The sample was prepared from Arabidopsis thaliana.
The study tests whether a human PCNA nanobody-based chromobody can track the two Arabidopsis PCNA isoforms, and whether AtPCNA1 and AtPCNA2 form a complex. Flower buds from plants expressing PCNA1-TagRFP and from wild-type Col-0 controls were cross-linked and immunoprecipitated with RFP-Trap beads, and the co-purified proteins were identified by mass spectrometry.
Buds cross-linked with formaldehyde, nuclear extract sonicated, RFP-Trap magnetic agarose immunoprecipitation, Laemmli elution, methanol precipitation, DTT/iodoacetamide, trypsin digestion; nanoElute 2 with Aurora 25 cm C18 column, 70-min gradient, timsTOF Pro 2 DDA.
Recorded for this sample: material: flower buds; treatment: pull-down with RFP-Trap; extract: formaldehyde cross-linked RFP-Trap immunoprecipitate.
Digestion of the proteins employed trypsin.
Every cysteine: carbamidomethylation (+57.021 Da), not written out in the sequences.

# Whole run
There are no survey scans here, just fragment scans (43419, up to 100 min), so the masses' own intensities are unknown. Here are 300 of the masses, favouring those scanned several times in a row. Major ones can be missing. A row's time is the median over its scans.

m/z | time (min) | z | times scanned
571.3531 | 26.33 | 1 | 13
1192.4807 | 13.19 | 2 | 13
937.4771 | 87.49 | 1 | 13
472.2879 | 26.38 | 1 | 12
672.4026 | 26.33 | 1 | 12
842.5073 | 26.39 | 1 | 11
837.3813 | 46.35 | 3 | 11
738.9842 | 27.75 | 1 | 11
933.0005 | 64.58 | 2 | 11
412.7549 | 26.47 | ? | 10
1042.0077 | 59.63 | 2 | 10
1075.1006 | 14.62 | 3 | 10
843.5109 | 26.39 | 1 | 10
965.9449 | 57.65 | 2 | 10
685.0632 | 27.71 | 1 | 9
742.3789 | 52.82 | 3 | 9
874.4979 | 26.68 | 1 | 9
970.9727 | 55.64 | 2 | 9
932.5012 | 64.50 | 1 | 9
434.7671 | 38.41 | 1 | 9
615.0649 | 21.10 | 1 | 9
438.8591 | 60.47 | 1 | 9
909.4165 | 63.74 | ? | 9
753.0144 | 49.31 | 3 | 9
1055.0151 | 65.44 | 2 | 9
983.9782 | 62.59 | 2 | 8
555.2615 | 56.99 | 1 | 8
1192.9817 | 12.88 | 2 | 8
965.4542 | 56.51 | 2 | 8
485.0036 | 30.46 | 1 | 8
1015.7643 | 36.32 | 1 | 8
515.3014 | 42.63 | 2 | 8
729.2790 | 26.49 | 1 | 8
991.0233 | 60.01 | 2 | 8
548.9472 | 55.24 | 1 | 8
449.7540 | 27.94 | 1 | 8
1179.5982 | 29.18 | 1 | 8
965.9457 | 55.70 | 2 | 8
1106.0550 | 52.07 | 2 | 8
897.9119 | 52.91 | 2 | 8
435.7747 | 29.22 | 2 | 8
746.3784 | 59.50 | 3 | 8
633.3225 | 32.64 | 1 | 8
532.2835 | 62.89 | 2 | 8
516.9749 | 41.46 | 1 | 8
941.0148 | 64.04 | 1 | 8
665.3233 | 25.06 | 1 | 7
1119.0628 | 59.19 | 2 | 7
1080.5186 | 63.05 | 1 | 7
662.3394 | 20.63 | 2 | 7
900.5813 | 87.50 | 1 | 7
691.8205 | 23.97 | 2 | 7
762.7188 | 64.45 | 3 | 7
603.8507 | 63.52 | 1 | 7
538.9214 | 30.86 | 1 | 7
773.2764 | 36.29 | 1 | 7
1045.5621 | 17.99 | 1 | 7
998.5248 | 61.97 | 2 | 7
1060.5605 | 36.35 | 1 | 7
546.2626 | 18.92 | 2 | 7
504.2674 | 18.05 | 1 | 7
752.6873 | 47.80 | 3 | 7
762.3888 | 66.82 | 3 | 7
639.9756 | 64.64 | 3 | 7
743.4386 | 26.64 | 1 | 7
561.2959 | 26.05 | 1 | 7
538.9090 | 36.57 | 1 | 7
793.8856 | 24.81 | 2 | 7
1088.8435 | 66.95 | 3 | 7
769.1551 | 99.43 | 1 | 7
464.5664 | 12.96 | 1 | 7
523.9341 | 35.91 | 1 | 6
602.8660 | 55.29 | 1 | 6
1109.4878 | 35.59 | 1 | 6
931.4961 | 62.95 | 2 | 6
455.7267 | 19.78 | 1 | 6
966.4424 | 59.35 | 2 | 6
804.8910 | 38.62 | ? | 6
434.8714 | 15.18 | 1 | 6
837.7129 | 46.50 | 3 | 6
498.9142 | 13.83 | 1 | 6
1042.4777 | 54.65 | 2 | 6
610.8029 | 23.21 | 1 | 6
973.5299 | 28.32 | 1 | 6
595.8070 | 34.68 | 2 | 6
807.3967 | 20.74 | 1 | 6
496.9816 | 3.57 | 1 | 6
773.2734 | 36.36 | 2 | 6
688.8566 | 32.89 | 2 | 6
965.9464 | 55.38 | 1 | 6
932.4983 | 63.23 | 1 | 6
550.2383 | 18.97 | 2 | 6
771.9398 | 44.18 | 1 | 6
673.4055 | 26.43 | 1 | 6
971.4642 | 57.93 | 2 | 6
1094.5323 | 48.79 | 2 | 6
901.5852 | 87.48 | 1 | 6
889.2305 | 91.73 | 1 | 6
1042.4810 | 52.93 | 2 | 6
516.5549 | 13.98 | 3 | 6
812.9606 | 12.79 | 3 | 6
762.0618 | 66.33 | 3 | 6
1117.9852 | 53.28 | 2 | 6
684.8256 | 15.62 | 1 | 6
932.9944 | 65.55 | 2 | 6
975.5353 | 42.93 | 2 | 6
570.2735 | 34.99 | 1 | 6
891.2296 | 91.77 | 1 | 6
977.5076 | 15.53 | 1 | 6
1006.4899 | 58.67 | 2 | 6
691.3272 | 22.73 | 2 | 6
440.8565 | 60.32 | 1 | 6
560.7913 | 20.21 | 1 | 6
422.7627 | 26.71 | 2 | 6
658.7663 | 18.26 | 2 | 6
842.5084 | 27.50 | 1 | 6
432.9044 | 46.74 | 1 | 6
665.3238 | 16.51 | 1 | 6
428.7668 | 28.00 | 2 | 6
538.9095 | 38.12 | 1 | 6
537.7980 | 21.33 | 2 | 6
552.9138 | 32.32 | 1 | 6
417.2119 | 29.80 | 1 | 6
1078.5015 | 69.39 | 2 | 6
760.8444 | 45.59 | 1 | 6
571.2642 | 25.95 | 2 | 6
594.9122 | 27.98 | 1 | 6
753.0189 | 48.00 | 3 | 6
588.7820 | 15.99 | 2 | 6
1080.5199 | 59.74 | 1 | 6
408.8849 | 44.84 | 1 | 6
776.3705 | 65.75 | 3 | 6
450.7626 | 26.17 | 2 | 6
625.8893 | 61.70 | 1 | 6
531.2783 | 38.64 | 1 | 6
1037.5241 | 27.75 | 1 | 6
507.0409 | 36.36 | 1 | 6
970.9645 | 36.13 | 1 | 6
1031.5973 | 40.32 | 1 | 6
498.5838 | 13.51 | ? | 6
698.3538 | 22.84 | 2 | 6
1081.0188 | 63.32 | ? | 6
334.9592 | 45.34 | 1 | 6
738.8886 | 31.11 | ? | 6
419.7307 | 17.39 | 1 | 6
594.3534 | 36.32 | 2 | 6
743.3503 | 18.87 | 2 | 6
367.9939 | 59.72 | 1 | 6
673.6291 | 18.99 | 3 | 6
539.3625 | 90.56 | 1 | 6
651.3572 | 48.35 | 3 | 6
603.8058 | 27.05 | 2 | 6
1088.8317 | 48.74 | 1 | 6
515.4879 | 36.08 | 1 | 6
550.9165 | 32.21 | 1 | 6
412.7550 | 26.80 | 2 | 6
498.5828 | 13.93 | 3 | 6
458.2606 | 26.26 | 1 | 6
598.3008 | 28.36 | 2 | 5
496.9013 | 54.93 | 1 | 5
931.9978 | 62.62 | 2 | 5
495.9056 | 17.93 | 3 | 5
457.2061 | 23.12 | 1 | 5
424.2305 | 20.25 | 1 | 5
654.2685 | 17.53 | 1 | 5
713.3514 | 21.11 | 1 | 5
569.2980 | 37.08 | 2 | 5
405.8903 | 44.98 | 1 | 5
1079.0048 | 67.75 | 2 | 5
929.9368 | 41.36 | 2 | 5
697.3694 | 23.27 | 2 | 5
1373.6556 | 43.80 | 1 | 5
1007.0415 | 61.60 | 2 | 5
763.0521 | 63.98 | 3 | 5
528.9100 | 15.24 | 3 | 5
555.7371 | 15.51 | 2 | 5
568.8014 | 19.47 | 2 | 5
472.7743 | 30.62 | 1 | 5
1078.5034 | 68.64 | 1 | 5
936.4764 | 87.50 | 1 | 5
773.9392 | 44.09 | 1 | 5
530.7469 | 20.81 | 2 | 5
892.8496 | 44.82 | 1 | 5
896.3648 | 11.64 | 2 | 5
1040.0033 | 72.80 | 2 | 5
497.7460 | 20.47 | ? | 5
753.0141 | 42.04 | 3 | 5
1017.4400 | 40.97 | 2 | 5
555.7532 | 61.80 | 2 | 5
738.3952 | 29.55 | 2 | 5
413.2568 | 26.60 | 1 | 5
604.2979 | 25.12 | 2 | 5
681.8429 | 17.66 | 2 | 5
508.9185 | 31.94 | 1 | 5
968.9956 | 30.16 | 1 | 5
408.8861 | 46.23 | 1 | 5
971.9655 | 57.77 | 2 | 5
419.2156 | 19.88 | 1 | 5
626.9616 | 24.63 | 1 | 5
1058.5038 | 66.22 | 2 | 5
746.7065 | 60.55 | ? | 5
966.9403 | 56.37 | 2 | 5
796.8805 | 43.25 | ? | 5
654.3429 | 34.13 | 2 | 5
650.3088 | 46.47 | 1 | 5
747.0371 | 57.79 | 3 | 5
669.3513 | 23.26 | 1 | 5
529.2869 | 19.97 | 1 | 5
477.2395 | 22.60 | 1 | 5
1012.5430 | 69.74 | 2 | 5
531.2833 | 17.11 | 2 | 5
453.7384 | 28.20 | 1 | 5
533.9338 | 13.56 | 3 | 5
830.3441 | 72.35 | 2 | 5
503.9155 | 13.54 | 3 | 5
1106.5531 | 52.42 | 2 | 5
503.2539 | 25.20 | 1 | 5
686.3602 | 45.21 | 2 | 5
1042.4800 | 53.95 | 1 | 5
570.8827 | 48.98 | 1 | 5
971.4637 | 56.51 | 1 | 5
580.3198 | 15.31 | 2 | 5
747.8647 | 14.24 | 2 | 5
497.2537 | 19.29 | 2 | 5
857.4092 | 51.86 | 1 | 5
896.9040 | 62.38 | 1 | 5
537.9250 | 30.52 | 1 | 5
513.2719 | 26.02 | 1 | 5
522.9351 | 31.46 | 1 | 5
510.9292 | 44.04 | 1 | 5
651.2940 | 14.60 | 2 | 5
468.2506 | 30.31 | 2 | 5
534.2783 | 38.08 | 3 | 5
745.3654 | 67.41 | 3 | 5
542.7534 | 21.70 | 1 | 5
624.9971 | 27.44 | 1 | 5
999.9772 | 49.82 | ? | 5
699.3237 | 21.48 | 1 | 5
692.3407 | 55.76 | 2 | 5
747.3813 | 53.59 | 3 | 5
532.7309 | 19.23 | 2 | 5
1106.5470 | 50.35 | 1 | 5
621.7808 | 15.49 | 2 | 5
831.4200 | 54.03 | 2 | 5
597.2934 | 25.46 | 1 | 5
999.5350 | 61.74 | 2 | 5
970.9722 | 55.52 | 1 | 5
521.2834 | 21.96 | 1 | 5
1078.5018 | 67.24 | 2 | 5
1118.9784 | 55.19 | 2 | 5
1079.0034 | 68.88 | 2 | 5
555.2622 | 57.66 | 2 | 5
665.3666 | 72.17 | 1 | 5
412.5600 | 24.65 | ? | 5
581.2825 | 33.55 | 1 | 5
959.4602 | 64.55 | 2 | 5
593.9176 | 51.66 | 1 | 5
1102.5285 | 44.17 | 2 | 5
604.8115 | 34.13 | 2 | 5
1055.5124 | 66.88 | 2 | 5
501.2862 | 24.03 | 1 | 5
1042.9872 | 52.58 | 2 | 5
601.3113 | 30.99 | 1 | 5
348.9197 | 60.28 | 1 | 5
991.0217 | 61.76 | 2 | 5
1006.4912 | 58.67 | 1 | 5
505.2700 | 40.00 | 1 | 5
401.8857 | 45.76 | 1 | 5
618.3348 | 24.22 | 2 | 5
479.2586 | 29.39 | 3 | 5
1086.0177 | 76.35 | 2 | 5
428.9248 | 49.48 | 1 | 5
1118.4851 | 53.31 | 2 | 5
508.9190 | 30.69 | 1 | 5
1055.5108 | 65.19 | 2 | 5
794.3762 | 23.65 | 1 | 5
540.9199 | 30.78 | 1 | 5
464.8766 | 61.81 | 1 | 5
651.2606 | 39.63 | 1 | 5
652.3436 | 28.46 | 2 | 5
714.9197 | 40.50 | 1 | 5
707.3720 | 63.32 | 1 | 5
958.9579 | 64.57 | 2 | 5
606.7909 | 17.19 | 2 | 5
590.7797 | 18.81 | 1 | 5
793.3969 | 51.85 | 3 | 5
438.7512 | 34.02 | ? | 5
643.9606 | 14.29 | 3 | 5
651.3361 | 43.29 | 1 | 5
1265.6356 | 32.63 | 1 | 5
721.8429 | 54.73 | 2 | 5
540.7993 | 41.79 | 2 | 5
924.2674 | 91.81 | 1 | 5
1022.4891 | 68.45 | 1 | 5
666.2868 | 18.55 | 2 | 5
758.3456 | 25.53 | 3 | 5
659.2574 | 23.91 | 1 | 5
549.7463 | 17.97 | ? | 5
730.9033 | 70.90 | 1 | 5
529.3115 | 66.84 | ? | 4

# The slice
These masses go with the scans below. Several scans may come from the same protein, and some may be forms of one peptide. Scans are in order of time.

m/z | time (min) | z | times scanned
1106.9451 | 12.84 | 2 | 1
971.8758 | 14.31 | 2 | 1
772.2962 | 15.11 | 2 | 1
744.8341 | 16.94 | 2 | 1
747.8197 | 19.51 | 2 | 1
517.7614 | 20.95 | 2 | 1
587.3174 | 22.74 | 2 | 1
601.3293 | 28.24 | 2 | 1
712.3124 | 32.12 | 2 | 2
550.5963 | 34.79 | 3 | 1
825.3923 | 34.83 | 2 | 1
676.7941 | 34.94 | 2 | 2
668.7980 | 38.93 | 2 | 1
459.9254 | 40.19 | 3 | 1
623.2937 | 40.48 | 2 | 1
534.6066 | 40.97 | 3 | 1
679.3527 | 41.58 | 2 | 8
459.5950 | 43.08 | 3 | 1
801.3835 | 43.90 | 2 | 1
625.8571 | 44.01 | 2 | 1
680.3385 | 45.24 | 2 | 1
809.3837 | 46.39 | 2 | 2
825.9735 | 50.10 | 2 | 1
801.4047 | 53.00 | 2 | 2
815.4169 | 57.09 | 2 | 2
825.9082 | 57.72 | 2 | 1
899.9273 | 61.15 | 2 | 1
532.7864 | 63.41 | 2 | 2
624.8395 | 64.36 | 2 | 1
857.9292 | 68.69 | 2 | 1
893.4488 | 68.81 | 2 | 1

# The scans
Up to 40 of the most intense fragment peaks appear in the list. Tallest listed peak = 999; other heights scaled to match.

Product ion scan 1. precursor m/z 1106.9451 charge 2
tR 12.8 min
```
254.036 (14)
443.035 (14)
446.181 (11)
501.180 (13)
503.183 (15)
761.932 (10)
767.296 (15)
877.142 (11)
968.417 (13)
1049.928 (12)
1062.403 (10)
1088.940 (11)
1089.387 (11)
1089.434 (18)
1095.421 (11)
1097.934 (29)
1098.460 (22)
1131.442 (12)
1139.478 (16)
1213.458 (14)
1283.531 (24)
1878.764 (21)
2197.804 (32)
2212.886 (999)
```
Interpretation: GGGYGSGGSSYGSGGGSYGSGGGGGGGR - 0.90
From: Keratin, type II cytoskeletal 1 (KRT1, P04264, Homo sapiens) (or a close relative), a common contaminant
Assignments: 2212.886 = precursor, 1097.934 = precursor-H2O^2, 1283.531 = y17, 1878.764 = y24, 1139.478 = y15, 767.296 = b10, 968.417 = y12, 1049.928 = y26^2, 1131.442 = b14

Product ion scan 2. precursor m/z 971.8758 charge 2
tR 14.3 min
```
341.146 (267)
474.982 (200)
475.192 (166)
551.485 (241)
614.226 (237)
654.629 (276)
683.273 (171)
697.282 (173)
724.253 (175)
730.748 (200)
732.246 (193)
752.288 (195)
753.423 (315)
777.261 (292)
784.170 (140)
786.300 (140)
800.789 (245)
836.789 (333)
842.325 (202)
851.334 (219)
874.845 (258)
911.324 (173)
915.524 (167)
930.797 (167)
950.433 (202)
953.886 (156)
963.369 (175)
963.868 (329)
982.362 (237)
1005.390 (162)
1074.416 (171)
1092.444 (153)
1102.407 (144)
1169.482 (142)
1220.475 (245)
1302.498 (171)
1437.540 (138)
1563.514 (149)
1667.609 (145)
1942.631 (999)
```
Interpretation: GGGGGGYGSGGSSYGSGGGSYGSGG - 0.60
From: Keratin, type II cytoskeletal 1 (KRT1, P04264, Homo sapiens) (or a close relative), a common contaminant, if the peptide is right
Assignments: 963.868 = precursor-NH3^2 isotope, 851.334 = b12, 842.325 = y11, 963.369 = precursor-NH3^2, 1074.416 = y13-H2O, 1302.498 = b17, 1005.390 = y12, 1092.444 = y13, 1437.540 = y18

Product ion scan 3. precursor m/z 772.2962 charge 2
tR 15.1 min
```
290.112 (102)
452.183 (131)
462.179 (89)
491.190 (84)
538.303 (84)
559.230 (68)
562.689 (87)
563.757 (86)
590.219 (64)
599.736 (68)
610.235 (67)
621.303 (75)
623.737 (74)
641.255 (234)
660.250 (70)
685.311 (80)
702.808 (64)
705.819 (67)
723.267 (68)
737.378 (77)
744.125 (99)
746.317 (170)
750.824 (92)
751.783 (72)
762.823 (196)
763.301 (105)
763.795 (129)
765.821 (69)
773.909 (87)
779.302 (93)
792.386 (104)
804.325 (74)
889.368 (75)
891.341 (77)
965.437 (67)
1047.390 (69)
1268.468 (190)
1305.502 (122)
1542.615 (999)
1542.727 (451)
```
Interpretation: GSYGSGGSSYGSGGGSYG - 0.90
From: Keratin, type II cytoskeletal 1 (KRT1, P04264, Homo sapiens) (or a close relative), a common contaminant
Assignments: 641.255 = y8, 452.183 = b5, 763.795 = precursor-NH3^2, 1305.502 = b16, 763.301 = precursor-H2O^2, 290.112 = b3-H2O, 491.190 = b6-H2O, 891.341 = y10, 804.325 = y9, 1047.390 = b12

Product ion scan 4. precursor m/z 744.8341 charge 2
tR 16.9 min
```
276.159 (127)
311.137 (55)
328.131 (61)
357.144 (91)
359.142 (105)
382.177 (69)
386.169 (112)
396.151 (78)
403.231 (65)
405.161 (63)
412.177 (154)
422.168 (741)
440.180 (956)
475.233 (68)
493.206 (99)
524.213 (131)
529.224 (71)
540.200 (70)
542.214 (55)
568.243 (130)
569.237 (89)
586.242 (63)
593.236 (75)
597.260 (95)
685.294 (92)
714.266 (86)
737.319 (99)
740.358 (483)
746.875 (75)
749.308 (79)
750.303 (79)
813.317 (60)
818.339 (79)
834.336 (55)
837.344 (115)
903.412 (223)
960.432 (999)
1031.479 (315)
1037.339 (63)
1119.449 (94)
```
Interpretation: (-17.03)-QSGTTAGYSYSAANK - 0.90
From: Cytochrome c-1 (CYTC-1, O23138)
Assignments: 960.432 = y9, 440.180 = b5-H2O, 740.358 = y7, 1031.479 = y10, 903.412 = y8, 568.243 = b7-H2O, 357.144 = b4, 749.308 = b8, 818.339 = b9-H2O, 529.224 = b6, 403.231 = y4, 586.242 = b7

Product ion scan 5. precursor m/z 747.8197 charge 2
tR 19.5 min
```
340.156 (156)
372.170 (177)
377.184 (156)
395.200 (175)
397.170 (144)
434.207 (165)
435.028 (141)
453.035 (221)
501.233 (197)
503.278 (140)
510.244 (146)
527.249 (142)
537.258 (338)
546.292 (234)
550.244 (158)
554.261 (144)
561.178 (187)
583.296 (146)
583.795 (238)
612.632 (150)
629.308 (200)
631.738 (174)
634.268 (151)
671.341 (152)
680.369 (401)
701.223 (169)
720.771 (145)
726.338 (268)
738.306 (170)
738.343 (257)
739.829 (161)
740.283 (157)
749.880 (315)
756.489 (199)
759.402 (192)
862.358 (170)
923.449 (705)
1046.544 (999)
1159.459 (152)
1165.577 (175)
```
Interpretation: LNEGDVCGSCDLR - 0.60
From: RanBP2-type domain-containing protein (At1g48570, A0A178W414), if the peptide is right
Assignments: 340.156 = b3-NH3, 634.268 = y11^2, 397.170 = b4-NH3

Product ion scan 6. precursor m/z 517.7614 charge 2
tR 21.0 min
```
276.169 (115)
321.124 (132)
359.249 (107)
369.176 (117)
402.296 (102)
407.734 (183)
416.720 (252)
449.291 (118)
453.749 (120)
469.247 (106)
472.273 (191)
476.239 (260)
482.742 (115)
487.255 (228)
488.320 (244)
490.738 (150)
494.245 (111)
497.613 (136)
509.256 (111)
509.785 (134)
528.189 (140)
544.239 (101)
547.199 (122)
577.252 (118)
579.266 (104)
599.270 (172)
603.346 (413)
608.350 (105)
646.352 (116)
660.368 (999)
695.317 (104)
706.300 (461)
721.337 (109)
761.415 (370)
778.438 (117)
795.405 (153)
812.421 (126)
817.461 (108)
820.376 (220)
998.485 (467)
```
Interpretation: (+42.01)-GSSTGDLVTR - 0.99
From: Probable acyl-CoA dehydrogenase IBR3 (IBR3, Q8RWZ3)
Assignments: 660.368 = y6, 603.346 = y5, 761.415 = y7, 488.320 = y4, 547.199 = b6, 276.169 = y2

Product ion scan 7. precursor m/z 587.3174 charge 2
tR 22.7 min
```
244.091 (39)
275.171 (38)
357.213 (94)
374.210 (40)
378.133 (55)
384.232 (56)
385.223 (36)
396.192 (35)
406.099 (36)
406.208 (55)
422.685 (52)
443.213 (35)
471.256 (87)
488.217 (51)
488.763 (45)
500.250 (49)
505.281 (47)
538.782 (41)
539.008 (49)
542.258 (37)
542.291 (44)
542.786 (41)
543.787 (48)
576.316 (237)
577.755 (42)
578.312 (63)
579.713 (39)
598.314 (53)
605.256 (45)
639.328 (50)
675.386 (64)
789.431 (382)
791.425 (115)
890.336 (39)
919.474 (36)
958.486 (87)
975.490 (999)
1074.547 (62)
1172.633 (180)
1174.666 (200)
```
Interpretation: VVGEGGVAVMQK - 0.99
From: CRS1 / YhbY (CRM) domain-containing protein (EMB1865, Q9LS51)
Assignments: 975.490 = y10, 789.431 = y8, 576.316 = y5, 675.386 = y6, 578.312 = precursor-H2O^2, 1074.547 = y11, 406.208 = y3, 598.314 = b7, 505.281 = y4, 244.091 = int. GEG, 275.171 = y2

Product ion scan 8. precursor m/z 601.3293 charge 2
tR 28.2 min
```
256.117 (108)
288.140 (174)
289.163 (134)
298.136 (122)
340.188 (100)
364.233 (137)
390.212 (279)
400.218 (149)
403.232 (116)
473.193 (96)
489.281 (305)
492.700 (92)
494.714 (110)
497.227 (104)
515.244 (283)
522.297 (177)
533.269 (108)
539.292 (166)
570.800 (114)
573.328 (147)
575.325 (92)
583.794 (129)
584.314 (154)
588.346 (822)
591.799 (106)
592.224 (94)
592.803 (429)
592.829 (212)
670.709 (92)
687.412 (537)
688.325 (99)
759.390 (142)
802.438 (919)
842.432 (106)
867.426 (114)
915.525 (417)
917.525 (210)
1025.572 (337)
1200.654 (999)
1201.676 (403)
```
Interpretation: ASQLDVVVTNR - 0.99
From: Large ribosomal subunit protein eL32z (RPL32A, P49211)
Assignments: 802.438 = y7, 588.346 = y5, 687.412 = y6, 915.525 = y8, 1025.572 = y9-H2O, 489.281 = y4, 515.244 = b5, 390.212 = y3, 592.829 = precursor-NH3^2, 522.297 = y9^2, 400.218 = b4, 289.163 = y2, 497.227 = b5-H2O

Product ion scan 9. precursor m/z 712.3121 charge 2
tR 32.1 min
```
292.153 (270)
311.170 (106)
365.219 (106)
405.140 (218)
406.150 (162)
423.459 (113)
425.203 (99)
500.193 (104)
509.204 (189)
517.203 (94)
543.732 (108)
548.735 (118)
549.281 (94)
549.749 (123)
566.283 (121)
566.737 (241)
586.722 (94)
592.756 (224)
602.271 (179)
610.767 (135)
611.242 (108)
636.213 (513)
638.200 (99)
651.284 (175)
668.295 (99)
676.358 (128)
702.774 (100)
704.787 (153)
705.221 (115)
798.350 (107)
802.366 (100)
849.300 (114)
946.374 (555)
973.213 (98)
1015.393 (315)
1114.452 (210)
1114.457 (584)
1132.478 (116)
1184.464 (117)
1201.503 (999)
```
Interpretation: MSGECAPNVSVSVS - 0.70
From: Keratin, type II cytoskeletal 1 (KRT1, P04264, Homo sapiens) (or a close relative), a common contaminant, if the peptide is right
Assignments: 1201.503 = b12-H2O, 1114.457 = b11-H2O, 946.374 = b9, 636.213 = b6, 1015.393 = b10-H2O, 292.153 = y3, 405.140 = b4, 1132.478 = b11, 311.170 = int. PNV

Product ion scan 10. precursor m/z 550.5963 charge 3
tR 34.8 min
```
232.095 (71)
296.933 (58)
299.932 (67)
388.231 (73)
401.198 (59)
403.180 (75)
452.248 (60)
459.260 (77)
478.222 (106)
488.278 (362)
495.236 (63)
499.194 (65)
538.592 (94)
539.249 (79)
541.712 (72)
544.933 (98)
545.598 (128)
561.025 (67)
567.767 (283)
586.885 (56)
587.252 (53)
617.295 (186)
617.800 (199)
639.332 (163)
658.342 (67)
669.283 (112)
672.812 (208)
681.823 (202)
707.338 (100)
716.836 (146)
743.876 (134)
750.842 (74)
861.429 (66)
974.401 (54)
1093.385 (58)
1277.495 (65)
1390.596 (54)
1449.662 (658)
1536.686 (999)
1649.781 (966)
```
Interpretation: LSSEVGWN(+0.98)HYDTIK - 0.95
From: Large ribosomal subunit protein uL13z (RPL13AA, Q9SFU1) (or a close relative)
Assignments: 1536.686 = y13, 1649.781 = precursor, 1449.662 = y12, 567.767 = y9^2, 672.812 = y11-H2O^2, 681.823 = y11^2, 617.800 = y10^2 isotope, 617.295 = y10^2, 639.332 = y5, 716.836 = y12-NH3^2, 544.933 = precursor-NH3^3, 539.249 = y8^2, 403.180 = int. SSEV, 1390.596 = b12

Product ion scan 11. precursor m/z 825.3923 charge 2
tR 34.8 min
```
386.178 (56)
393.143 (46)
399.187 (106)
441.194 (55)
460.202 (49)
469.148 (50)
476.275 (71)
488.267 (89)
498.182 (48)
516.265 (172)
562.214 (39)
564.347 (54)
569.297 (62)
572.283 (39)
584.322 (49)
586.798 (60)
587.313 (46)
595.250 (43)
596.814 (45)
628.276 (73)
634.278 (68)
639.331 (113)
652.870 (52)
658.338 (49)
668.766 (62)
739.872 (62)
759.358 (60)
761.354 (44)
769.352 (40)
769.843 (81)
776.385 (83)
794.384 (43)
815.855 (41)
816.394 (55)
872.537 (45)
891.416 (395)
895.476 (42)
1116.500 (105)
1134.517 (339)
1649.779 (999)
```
Interpretation: LSSEVGWN(+0.98)HYDTIK - 0.90
From: Large ribosomal subunit protein uL13z (RPL13AA, Q9SFU1) (or a close relative)
Assignments: 1649.779 = precursor, 891.416 = y7, 1134.517 = y9, 516.265 = b5, 639.331 = y5, 399.187 = b4-H2O, 1116.500 = y9-H2O, 488.267 = a5, 776.385 = y6, 476.275 = y4, 759.358 = b7, 816.394 = precursor-H2O^2

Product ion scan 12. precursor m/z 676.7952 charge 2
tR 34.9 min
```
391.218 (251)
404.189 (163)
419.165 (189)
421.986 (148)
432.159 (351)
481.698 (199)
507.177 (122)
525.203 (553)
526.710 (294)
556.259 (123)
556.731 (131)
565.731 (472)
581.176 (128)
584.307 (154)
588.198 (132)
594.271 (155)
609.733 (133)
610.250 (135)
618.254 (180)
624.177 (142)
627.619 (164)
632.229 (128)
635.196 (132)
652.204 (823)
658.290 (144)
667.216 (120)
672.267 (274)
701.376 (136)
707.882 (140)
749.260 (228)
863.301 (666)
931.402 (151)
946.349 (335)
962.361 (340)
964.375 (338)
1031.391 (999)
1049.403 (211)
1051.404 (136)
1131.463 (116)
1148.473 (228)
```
Interpretation: M(+15.99)SGECAPNVSVSV - 0.99
From: Keratin, type II cytoskeletal 1 (KRT1, P04264, Homo sapiens) (or a close relative), a common contaminant
Assignments: 1031.391 = b10-H2O, 652.204 = b6, 863.301 = b8, 962.361 = b9, 391.218 = y4, 749.260 = b7, 1148.473 = b11, 1049.403 = b10, 584.307 = int. PNVSVS, 701.376 = y7, 581.176 = b5

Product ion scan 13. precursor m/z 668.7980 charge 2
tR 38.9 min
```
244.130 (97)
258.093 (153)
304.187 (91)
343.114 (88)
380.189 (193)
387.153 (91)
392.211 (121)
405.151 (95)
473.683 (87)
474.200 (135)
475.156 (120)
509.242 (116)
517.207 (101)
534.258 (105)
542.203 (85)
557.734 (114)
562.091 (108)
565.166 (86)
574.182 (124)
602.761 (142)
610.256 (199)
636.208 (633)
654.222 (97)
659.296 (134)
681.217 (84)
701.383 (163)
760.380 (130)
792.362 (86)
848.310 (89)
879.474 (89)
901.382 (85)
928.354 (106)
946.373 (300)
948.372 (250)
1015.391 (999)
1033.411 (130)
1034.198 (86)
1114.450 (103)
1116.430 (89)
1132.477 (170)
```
Against scan 12, the neutral mass is about 15.99 Da lighter. The peaks in common include that scan's y7. Shifted by that mass: scan 12's b6 to 636.208, b9 to 946.373, b10 to 1033.411, b11 to 1132.477.
Interpretation: MSGECAPNVSVSV - 0.99
From: Keratin, type II cytoskeletal 1 (KRT1, P04264, Homo sapiens) (or a close relative), a common contaminant
Assignments: 1015.391 = b10-H2O, 636.208 = b6, 946.373 = b9, 1132.477 = b11, 701.383 = y7, 258.093 = b3-H2O, 1033.411 = b10, 928.354 = b9-H2O, 1114.450 = b11-H2O, 405.151 = b4, 304.187 = y3, 565.166 = b5

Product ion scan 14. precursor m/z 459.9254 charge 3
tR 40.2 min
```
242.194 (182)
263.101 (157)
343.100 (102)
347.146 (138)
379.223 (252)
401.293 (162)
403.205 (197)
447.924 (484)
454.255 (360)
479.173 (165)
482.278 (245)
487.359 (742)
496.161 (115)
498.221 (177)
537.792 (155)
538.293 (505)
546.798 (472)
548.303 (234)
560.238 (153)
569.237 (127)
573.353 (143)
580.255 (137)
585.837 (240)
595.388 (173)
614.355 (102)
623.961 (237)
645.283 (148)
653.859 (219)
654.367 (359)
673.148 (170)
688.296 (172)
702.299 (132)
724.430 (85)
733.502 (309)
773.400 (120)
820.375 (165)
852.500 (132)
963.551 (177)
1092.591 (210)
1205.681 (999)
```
Interpretation: ATLEN(+0.98)DFVVLKK - 0.98
Assignments: 1205.681 = y10, 487.359 = y4, 538.293 = y9-NH3^2, 546.798 = y9^2, 454.255 = precursor-NH3^3, 733.502 = y6, 482.278 = y8^2, 653.859 = y11^2, 1092.591 = y9, 963.551 = y8, 263.101 = int. DF, 537.792 = y9-H2O^2

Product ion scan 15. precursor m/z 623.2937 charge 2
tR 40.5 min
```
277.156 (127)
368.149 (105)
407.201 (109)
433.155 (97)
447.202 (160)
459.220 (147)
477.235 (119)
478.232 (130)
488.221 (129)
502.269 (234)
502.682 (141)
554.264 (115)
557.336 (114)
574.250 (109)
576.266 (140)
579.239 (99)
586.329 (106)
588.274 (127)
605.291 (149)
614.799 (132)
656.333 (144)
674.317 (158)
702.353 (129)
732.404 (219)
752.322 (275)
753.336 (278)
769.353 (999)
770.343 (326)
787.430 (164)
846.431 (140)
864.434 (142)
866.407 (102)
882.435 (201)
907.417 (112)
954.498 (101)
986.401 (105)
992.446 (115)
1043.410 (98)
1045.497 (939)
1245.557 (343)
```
Interpretation: AEYINTFMEK - 0.99
From: Superoxide dismutase [Fe] 2, chloroplastic (FSD2, Q9LU64)
Assignments: 769.353 = y6, 1045.497 = y8, 752.322 = y6-NH3, 882.435 = y7, 674.317 = b6-H2O, 459.220 = b4-H2O, 864.434 = y7-H2O, 277.156 = int. YI, 477.235 = b4, 554.264 = y4, 407.201 = y3, 574.250 = b5-NH3

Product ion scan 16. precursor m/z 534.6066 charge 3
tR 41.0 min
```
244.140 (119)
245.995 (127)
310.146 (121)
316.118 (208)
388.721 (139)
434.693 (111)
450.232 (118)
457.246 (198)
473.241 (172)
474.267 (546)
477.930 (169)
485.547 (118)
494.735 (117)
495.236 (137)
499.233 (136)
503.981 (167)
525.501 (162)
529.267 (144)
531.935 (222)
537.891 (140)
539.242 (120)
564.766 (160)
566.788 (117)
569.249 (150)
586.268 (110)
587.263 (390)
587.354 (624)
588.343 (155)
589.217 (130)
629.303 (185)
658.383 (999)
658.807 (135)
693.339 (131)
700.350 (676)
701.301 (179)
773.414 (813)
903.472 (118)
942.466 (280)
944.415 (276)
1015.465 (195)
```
Interpretation: N(+0.98)KLN(+0.98)DLEDALQQAK - 0.90
From: Keratin, type II cytoskeletal 1 (KRT1, P04264, Homo sapiens) (or a close relative), a common contaminant
Assignments: 658.383 = y6, 773.414 = y7, 700.350 = b6, 587.354 = y5, 474.267 = y4, 587.263 = b5, 944.415 = b8, 457.246 = y4-NH3, 1015.465 = b9, 564.766 = b10^2, 569.249 = b5-H2O, 499.233 = b9-H2O^2

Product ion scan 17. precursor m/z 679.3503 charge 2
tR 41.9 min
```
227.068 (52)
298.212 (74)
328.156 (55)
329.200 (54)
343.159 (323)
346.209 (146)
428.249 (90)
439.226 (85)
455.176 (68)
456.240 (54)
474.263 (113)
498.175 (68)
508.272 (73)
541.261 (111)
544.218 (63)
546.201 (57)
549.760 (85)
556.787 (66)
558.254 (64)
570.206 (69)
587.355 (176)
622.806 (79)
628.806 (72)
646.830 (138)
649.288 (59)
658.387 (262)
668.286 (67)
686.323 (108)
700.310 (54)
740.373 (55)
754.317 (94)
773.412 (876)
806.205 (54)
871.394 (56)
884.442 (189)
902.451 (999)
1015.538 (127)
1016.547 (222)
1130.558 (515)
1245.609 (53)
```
Compared with scan 16, this peptide measures about 244.11 Da lighter. The peaks in common include that scan's y4, y5, y6 and y7. Shifted by that mass: scan 16's b5 to 343.159 (b3 here), b6 to 456.240 (b4 here), b8 to 700.310 (b6 here).
Interpretation: LNDLEDALQQAK - 0.99
From: Keratin, type II cytoskeletal 1 (KRT1, P04264, Homo sapiens) (or a close relative), a common contaminant
Assignments: 902.451 = y8, 773.412 = y7, 1130.558 = y10, 343.159 = b3, 658.387 = y6, 884.442 = b8, 587.355 = y5, 346.209 = y3, 1015.538 = y9, 474.263 = y4, 754.317 = b7-NH3, 428.249 = a4, 622.806 = y11^2, 508.272 = y9^2, 556.787 = y10-H2O^2, 456.240 = b4, 700.310 = b6

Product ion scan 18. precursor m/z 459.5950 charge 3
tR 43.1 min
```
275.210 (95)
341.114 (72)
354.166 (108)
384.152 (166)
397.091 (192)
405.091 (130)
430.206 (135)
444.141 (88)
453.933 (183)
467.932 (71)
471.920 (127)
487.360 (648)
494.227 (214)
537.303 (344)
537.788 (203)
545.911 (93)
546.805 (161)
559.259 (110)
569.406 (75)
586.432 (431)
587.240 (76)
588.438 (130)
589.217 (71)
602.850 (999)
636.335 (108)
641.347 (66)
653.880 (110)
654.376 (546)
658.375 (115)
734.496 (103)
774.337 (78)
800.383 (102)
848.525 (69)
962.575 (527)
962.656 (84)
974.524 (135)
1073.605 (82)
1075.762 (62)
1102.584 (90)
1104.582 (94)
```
Interpretation: ATLENDFVVLKK - 0.99
Assignments: 602.850 = y10^2, 487.360 = y4, 962.575 = y8, 586.432 = y5, 537.303 = y9-H2O^2, 537.788 = y9-NH3^2, 453.933 = precursor-NH3^3, 275.210 = y2, 1102.584 = b10, 1073.605 = y9-H2O, 774.337 = b7-NH3, 569.406 = y5-NH3, 848.525 = y7

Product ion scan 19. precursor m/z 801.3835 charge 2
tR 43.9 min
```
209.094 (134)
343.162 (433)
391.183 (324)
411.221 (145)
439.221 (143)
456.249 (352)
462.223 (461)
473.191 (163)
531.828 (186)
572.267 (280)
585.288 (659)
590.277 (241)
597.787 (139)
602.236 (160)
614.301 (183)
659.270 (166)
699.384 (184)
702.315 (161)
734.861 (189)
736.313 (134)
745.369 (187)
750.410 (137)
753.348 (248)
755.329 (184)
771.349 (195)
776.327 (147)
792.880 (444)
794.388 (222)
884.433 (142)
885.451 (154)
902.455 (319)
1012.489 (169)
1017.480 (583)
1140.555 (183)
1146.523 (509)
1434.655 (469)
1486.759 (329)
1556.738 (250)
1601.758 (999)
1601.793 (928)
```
Against scan 17, this peptide measures about 244.07 Da heavier. Shared peaks include that scan's b3, b4 and b8. Shifted by that mass: scan 17's y3 to 590.277 (y5 here), y6 to 902.455 (y8 here), y7 to 1017.480 (y9 here), y8 to 1146.523 (y10 here).
Interpretation: LNDLEDALQQAKED - 0.99
From: Keratin, type II cytoskeletal 1 (KRT1, P04264, Homo sapiens) (or a close relative), a common contaminant
Assignments: 1601.758 = precursor, 585.288 = b5, 1017.480 = y9, 1146.523 = y10, 462.223 = y4, 792.880 = precursor-NH3^2, 343.162 = b3, 456.249 = b4, 391.183 = y3, 902.455 = y8, 572.267 = y5-H2O, 753.348 = b7-H2O, 590.277 = y5, 771.349 = b7, 734.861 = b13^2, 1140.555 = b10, 1012.489 = b9, 439.221 = b4-NH3, 884.433 = b8

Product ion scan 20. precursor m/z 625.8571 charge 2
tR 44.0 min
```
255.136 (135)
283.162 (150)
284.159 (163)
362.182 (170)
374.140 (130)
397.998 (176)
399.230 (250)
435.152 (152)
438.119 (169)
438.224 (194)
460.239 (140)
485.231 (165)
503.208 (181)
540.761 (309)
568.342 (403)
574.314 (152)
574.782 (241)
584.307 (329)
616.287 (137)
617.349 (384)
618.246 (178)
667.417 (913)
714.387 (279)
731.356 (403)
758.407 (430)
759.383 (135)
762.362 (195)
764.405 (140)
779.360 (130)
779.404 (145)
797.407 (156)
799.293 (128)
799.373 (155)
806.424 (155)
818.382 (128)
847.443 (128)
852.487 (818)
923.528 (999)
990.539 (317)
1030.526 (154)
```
Interpretation: LDVANAVNPLPK - 0.90
From: Superoxide dismutase [Fe] 2, chloroplastic (FSD2, Q9LU64)
Assignments: 923.528 = y9, 667.417 = y6, 852.487 = y8, 568.342 = y5, 617.349 = precursor-NH3^2, 584.307 = b6, 990.539 = b10-NH3, 399.230 = b4, 797.407 = b8, 779.404 = b8-H2O

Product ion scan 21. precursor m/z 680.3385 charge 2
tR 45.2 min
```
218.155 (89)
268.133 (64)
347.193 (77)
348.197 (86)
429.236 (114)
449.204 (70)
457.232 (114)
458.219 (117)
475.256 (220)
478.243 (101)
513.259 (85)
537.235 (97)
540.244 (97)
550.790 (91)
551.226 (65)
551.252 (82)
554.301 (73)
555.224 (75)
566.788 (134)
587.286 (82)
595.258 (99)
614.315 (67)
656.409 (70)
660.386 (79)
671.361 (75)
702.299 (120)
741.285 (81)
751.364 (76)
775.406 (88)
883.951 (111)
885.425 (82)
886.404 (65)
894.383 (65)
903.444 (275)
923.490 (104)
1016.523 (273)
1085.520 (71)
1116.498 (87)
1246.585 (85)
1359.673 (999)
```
Interpretation: LN(+0.98)DLEDALQQ(+0.98)AK - 0.70
From: Keratin, type II cytoskeletal 1 (KRT1, P04264, Homo sapiens) (or a close relative), a common contaminant, if the peptide is right
Assignments: 1359.673 = precursor, 903.444 = y8, 1016.523 = y9, 475.256 = y4, 429.236 = a4, 457.232 = b4, 1246.585 = y11, 885.425 = b8, 347.193 = y3

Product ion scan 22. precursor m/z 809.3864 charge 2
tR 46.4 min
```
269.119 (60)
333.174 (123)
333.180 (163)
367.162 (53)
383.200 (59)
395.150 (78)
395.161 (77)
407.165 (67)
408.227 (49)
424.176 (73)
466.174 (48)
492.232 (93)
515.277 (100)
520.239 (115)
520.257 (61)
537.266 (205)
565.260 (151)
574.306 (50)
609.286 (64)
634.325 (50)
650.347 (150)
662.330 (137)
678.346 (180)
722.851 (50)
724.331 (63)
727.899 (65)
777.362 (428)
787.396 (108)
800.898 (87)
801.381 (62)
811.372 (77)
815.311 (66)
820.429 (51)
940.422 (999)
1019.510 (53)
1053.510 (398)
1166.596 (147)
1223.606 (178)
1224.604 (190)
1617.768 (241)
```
Interpretation: SSGYGLIYDTVEN(+0.98)AK - 0.95
From: Small ribosomal subunit protein eS24y (RPS24B, Q8LC83)
Assignments: 940.422 = y8, 777.362 = y7, 1053.510 = y9, 1617.768 = precursor, 537.266 = a6, 1224.604 = y11 isotope, 678.346 = b7, 1223.606 = y11, 565.260 = b6, 650.347 = a7, 1166.596 = y10, 662.330 = y6, 333.174 = y3, 395.161 = b4, 367.162 = a4

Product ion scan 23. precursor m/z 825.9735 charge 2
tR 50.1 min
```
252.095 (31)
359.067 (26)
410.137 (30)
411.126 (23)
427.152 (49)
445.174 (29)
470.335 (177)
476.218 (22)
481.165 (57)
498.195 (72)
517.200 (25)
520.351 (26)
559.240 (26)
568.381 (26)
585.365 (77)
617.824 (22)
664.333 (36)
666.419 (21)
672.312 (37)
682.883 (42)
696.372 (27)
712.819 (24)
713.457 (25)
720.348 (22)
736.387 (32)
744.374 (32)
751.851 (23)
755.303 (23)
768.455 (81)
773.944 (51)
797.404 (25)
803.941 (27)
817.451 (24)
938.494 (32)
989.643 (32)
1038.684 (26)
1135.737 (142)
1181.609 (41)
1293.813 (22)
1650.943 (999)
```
Interpretation: DNQSAPLVIKDPIIK - 0.99
From: CRS1 / YhbY (CRM) domain-containing protein (EMB1865, Q9LS51)
Assignments: 1650.943 = precursor, 470.335 = y4, 1135.737 = y10, 768.455 = y14^2, 585.365 = y5, 498.195 = b5-H2O, 427.152 = b4-H2O, 1181.609 = b11, 938.494 = b9, 445.174 = b4, 696.372 = b13^2, 568.381 = y10^2, 1038.684 = y9, 713.457 = y6, 817.451 = precursor-NH3^2, 1293.813 = y12, 666.419 = int. PLVIKD

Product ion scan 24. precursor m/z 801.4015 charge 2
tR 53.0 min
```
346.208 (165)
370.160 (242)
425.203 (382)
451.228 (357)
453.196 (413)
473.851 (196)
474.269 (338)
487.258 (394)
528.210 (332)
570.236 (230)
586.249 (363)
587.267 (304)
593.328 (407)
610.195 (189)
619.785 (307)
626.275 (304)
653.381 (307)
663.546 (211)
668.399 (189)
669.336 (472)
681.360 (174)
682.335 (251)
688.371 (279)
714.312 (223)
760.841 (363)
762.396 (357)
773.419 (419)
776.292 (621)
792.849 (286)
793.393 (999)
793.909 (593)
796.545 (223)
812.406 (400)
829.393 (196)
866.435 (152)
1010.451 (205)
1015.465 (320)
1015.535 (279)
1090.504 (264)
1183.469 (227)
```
Same neutral mass as scan 16, in a different charge state, but 12 min later. Shared peaks include scan 16's b5, b9, y4 and y7.
Interpretation: N(+0.98)KLN(+0.98)DLEDALQQAK - 0.50
From: Keratin, type II cytoskeletal 1 (KRT1, P04264, Homo sapiens) (or a close relative), a common contaminant, if the peptide is right
Assignments: 773.419 = y7, 474.269 = y4, 1015.465 = b9, 587.267 = b5, 1015.535 = y9, 682.335 = b6-H2O, 570.236 = b5-NH3, 829.393 = b7, 346.208 = y3

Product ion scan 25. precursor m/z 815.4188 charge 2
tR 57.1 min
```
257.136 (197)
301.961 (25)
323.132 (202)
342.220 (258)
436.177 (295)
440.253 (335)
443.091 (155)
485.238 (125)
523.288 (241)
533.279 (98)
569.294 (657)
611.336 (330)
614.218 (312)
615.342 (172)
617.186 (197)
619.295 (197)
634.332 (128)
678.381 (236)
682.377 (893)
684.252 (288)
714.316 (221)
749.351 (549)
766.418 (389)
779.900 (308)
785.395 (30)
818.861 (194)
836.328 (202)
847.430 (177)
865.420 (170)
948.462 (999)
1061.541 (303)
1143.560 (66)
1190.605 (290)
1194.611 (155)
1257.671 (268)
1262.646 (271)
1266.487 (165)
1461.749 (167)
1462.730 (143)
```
Interpretation: APSLAELTVEDSELR - 0.99
From: CRS1 / YhbY (CRM) domain-containing protein (EMB1865, Q9LS51)
Assignments: 948.462 = y8, 682.377 = b7, 569.294 = b6, 440.253 = b5, 611.336 = int. PSLAEL, 779.900 = y14^2, 1061.541 = y9, 1190.605 = y10, 619.295 = y5, 847.430 = y7, 1461.749 = y13

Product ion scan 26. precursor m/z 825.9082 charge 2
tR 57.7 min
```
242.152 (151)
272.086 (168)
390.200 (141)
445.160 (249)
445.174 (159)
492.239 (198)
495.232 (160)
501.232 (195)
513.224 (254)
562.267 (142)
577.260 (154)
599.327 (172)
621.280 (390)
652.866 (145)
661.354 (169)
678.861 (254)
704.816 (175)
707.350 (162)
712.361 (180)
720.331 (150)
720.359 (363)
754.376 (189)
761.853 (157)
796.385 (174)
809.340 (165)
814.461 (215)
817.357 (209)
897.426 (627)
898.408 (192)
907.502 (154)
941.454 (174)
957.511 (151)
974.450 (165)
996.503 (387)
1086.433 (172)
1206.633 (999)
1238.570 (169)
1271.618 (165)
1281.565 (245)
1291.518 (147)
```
Interpretation: SDQNPIVYIEDTTR - 0.90
From: Small ribosomal subunit protein uS11m (NFD3, Q8VZT8)
Assignments: 1206.633 = y10, 897.426 = y7, 621.280 = y5, 996.503 = y8, 492.239 = y4, 754.376 = b7, 445.174 = b4

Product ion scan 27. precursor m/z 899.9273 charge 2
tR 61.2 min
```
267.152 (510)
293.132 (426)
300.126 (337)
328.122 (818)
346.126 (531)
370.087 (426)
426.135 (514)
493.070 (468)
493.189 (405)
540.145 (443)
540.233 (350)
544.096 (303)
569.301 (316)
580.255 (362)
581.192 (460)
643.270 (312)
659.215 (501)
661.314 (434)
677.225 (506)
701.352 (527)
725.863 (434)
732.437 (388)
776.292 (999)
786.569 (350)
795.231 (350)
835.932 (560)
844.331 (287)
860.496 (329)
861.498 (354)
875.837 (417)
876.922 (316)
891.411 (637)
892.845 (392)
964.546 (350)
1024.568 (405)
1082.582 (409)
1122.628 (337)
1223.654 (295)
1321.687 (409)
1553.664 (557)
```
Interpretation: DTEDDTVYQEMILVK - 0.99
From: RanBP2-type domain-containing protein (At1g48570, A0A178W414)
Assignments: 776.292 = b7, 891.411 = precursor-NH3^2, 1553.664 = b13, 346.126 = b3, 677.225 = b6, 659.215 = b6-H2O, 1321.687 = y11-NH3, 732.437 = y6, 861.498 = y7 isotope, 1122.628 = y9, 860.496 = y7, 1223.654 = y10

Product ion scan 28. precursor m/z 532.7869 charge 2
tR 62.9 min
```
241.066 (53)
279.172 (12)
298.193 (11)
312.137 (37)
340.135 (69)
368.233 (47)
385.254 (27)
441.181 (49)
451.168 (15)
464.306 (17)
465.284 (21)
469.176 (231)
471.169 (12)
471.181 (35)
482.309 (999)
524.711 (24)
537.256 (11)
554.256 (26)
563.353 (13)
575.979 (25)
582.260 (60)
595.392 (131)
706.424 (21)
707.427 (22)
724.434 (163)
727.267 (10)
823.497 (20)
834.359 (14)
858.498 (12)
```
Interpretation: unknown

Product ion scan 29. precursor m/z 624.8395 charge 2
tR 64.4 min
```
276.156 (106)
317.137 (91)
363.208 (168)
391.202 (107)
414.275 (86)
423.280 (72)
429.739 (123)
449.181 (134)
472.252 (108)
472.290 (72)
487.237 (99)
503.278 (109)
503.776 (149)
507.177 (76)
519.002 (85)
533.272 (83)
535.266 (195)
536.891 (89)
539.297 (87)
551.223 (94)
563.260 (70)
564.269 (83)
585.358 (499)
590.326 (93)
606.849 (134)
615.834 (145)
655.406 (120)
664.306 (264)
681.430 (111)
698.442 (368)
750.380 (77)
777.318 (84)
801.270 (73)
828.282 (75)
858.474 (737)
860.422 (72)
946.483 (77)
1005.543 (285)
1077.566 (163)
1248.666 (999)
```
Interpretation: TAAFCIPVLEK - 0.99
From: DEAD-box ATP-dependent RNA helicase 8 (RH8, Q8RXK6)
Assignments: 1248.666 = precursor, 858.474 = y7, 585.358 = y5, 698.442 = y6, 1005.543 = y8, 664.306 = b6, 615.834 = precursor-H2O^2, 429.739 = y7^2, 681.430 = y6-NH3, 503.278 = y8^2, 391.202 = b4, 276.156 = y2, 551.223 = b5, 860.422 = b8

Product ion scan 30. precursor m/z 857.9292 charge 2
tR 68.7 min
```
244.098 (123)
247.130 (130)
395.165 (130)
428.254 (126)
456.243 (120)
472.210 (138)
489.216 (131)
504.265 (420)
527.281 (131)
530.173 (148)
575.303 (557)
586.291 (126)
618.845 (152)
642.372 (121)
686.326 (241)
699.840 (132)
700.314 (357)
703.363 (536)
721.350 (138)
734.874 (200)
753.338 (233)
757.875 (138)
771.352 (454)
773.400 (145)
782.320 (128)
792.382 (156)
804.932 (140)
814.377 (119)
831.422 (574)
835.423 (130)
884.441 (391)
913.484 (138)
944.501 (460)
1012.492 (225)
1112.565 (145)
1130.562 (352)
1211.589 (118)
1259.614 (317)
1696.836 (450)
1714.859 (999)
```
Compared with scan 19, this peptide measures about 113.09 Da heavier. Shared peaks include scan 19's b4, b7, b8, b9 and b13^2. Shifted by that mass: that scan's y3 to 504.265 (y4 here), y4 to 575.303 (y5 here), y5 to 703.363 (y6 here), y9 to 1130.562 (y10 here), y10 to 1259.614 (y11 here).
Interpretation: LNDLEDALQQAKEDL - 0.99
From: Keratin, type II cytoskeletal 1 (KRT1, P04264, Homo sapiens) (or a close relative), a common contaminant
Assignments: 1714.859 = precursor, 831.422 = y7, 575.303 = y5, 703.363 = y6, 944.501 = y8, 771.352 = b7, 504.265 = y4, 884.441 = b8, 700.314 = b6, 1130.562 = y10, 1259.614 = y11, 686.326 = y6-NH3, 753.338 = b7-H2O, 1012.492 = b9, 734.874 = b13^2, 792.382 = b14^2, 1112.565 = y10-H2O, 247.130 = y2, 456.243 = b4, 1211.589 = b11

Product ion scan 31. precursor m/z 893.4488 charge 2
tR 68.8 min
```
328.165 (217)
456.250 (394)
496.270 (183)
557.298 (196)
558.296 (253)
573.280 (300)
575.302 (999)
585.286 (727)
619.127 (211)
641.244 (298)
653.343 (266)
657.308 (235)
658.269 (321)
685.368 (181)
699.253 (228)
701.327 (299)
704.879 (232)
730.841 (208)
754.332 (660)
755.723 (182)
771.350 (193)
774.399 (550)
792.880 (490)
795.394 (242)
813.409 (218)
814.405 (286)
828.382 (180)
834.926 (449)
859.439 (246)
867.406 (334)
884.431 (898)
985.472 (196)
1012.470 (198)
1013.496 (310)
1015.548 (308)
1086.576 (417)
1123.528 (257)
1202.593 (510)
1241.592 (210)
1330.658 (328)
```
Compared with scan 30, this peptide measures about 71.04 Da heavier. The peaks in common include that scan's b4, b7 and b8. Shifted by that mass: scan 30's y4 to 575.302 (y5 here), y6 to 774.399 (y7 here), y8 to 1015.548 (y9 here), y11 to 1330.658 (y12 here).
Interpretation: LNDLEDALQQAKEDLA - 0.90
From: Keratin, type II cytoskeletal 1 (KRT1, P04264, Homo sapiens) (or a close relative), a common contaminant
Assignments: 575.302 = y5, 884.431 = b8, 585.286 = b5, 754.332 = b7-NH3, 774.399 = y7, 1086.576 = y10, 456.250 = b4, 867.406 = b8-NH3, 1330.658 = y12, 1015.548 = y9, 1123.528 = b10-NH3, 657.308 = y12-NH3^2, 557.298 = y5-H2O, 771.350 = b7, 828.382 = y15-NH3^2

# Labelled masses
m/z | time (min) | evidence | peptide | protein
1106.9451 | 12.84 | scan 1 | GGGYGSGGSSYGSGGGSYGSGGGGGGGR | KRT1 of Homo sapiens (or a close relative), a contaminant
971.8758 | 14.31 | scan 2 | GGGGGGYGSGGSSYGSGGGSYGSGG (uncertain) | KRT1 of Homo sapiens (or a close relative), a contaminant, if the peptide is right
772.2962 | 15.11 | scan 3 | GSYGSGGSSYGSGGGSYG | KRT1 of Homo sapiens (or a close relative), a contaminant
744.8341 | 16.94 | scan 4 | (-17.03)-QSGTTAGYSYSAANK | CYTC-1
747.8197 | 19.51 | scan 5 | LNEGDVCGSCDLR (uncertain) | RanBP2-type domain-containing protein (A0A178W414), if the peptide is right
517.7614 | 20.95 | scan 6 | (+42.01)-GSSTGDLVTR | IBR3
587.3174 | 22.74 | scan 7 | VVGEGGVAVMQK | CRS1 / YhbY (CRM) domain-containing protein (Q9LS51)
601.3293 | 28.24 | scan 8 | ASQLDVVVTNR | RPL32A
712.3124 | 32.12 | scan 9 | MSGECAPNVSVSVS (uncertain) | KRT1 of Homo sapiens (or a close relative), a contaminant, if the peptide is right
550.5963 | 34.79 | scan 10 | LSSEVGWN(+0.98)HYDTIK | RPL13AA (or a close relative)
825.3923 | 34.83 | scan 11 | LSSEVGWN(+0.98)HYDTIK | RPL13AA (or a close relative)
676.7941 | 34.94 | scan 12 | M(+15.99)SGECAPNVSVSV | KRT1 of Homo sapiens (or a close relative), a contaminant
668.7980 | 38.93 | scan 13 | MSGECAPNVSVSV | KRT1 of Homo sapiens (or a close relative), a contaminant
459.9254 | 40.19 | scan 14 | ATLEN(+0.98)DFVVLKK | -
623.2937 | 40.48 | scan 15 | AEYINTFMEK | FSD2
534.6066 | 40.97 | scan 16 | N(+0.98)KLN(+0.98)DLEDALQQAK | KRT1 of Homo sapiens (or a close relative), a contaminant
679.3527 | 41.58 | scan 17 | LNDLEDALQQAK | KRT1 of Homo sapiens (or a close relative), a contaminant
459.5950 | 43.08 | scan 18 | ATLENDFVVLKK | -
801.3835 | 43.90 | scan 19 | LNDLEDALQQAKED | KRT1 of Homo sapiens (or a close relative), a contaminant
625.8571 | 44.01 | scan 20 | LDVANAVNPLPK | FSD2
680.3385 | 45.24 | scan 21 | LN(+0.98)DLEDALQQ(+0.98)AK (uncertain) | KRT1 of Homo sapiens (or a close relative), a contaminant, if the peptide is right
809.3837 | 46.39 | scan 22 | SSGYGLIYDTVEN(+0.98)AK | RPS24B
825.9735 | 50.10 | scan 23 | DNQSAPLVIKDPIIK | CRS1 / YhbY (CRM) domain-containing protein (Q9LS51)
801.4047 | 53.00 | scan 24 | N(+0.98)KLN(+0.98)DLEDALQQAK (uncertain) | KRT1 of Homo sapiens (or a close relative), a contaminant, if the peptide is right
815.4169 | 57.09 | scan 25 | APSLAELTVEDSELR | CRS1 / YhbY (CRM) domain-containing protein (Q9LS51)
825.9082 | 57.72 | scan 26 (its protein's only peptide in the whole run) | SDQNPIVYIEDTTR | NFD3 (rests on one peptide)
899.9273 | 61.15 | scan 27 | DTEDDTVYQEMILVK | RanBP2-type domain-containing protein (A0A178W414)
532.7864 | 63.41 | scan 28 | unknown | -
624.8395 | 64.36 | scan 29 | TAAFCIPVLEK | RH8
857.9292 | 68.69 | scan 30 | LNDLEDALQQAKEDL | KRT1 of Homo sapiens (or a close relative), a contaminant
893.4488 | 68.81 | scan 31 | LNDLEDALQQAKEDLA | KRT1 of Homo sapiens (or a close relative), a contaminant

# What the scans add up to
- Scans 1, 3, 12, 13, 16, 17, 19, 30 and 31: 8 peptides of Keratin, type II cytoskeletal 1 (KRT1, P04264, Homo sapiens), a common contaminant. These scans cover residues 442-459, 493-505 and 522-567 of its 644 residues. Scans 2, 9, 21 and 24 may belong here too.
- Scans 7, 23 and 25: 3 peptides of CRS1 / YhbY (CRM) domain-containing protein (EMB1865, Q9LS51). These scans cover residues 219-230, 235-249 and 364-378 of its 848 residues.
- Scans 15 and 20: 2 peptides of Superoxide dismutase [Fe] 2, chloroplastic (FSD2, Q9LU64). These scans cover residues 188-199 and 243-252 of its 305 residues.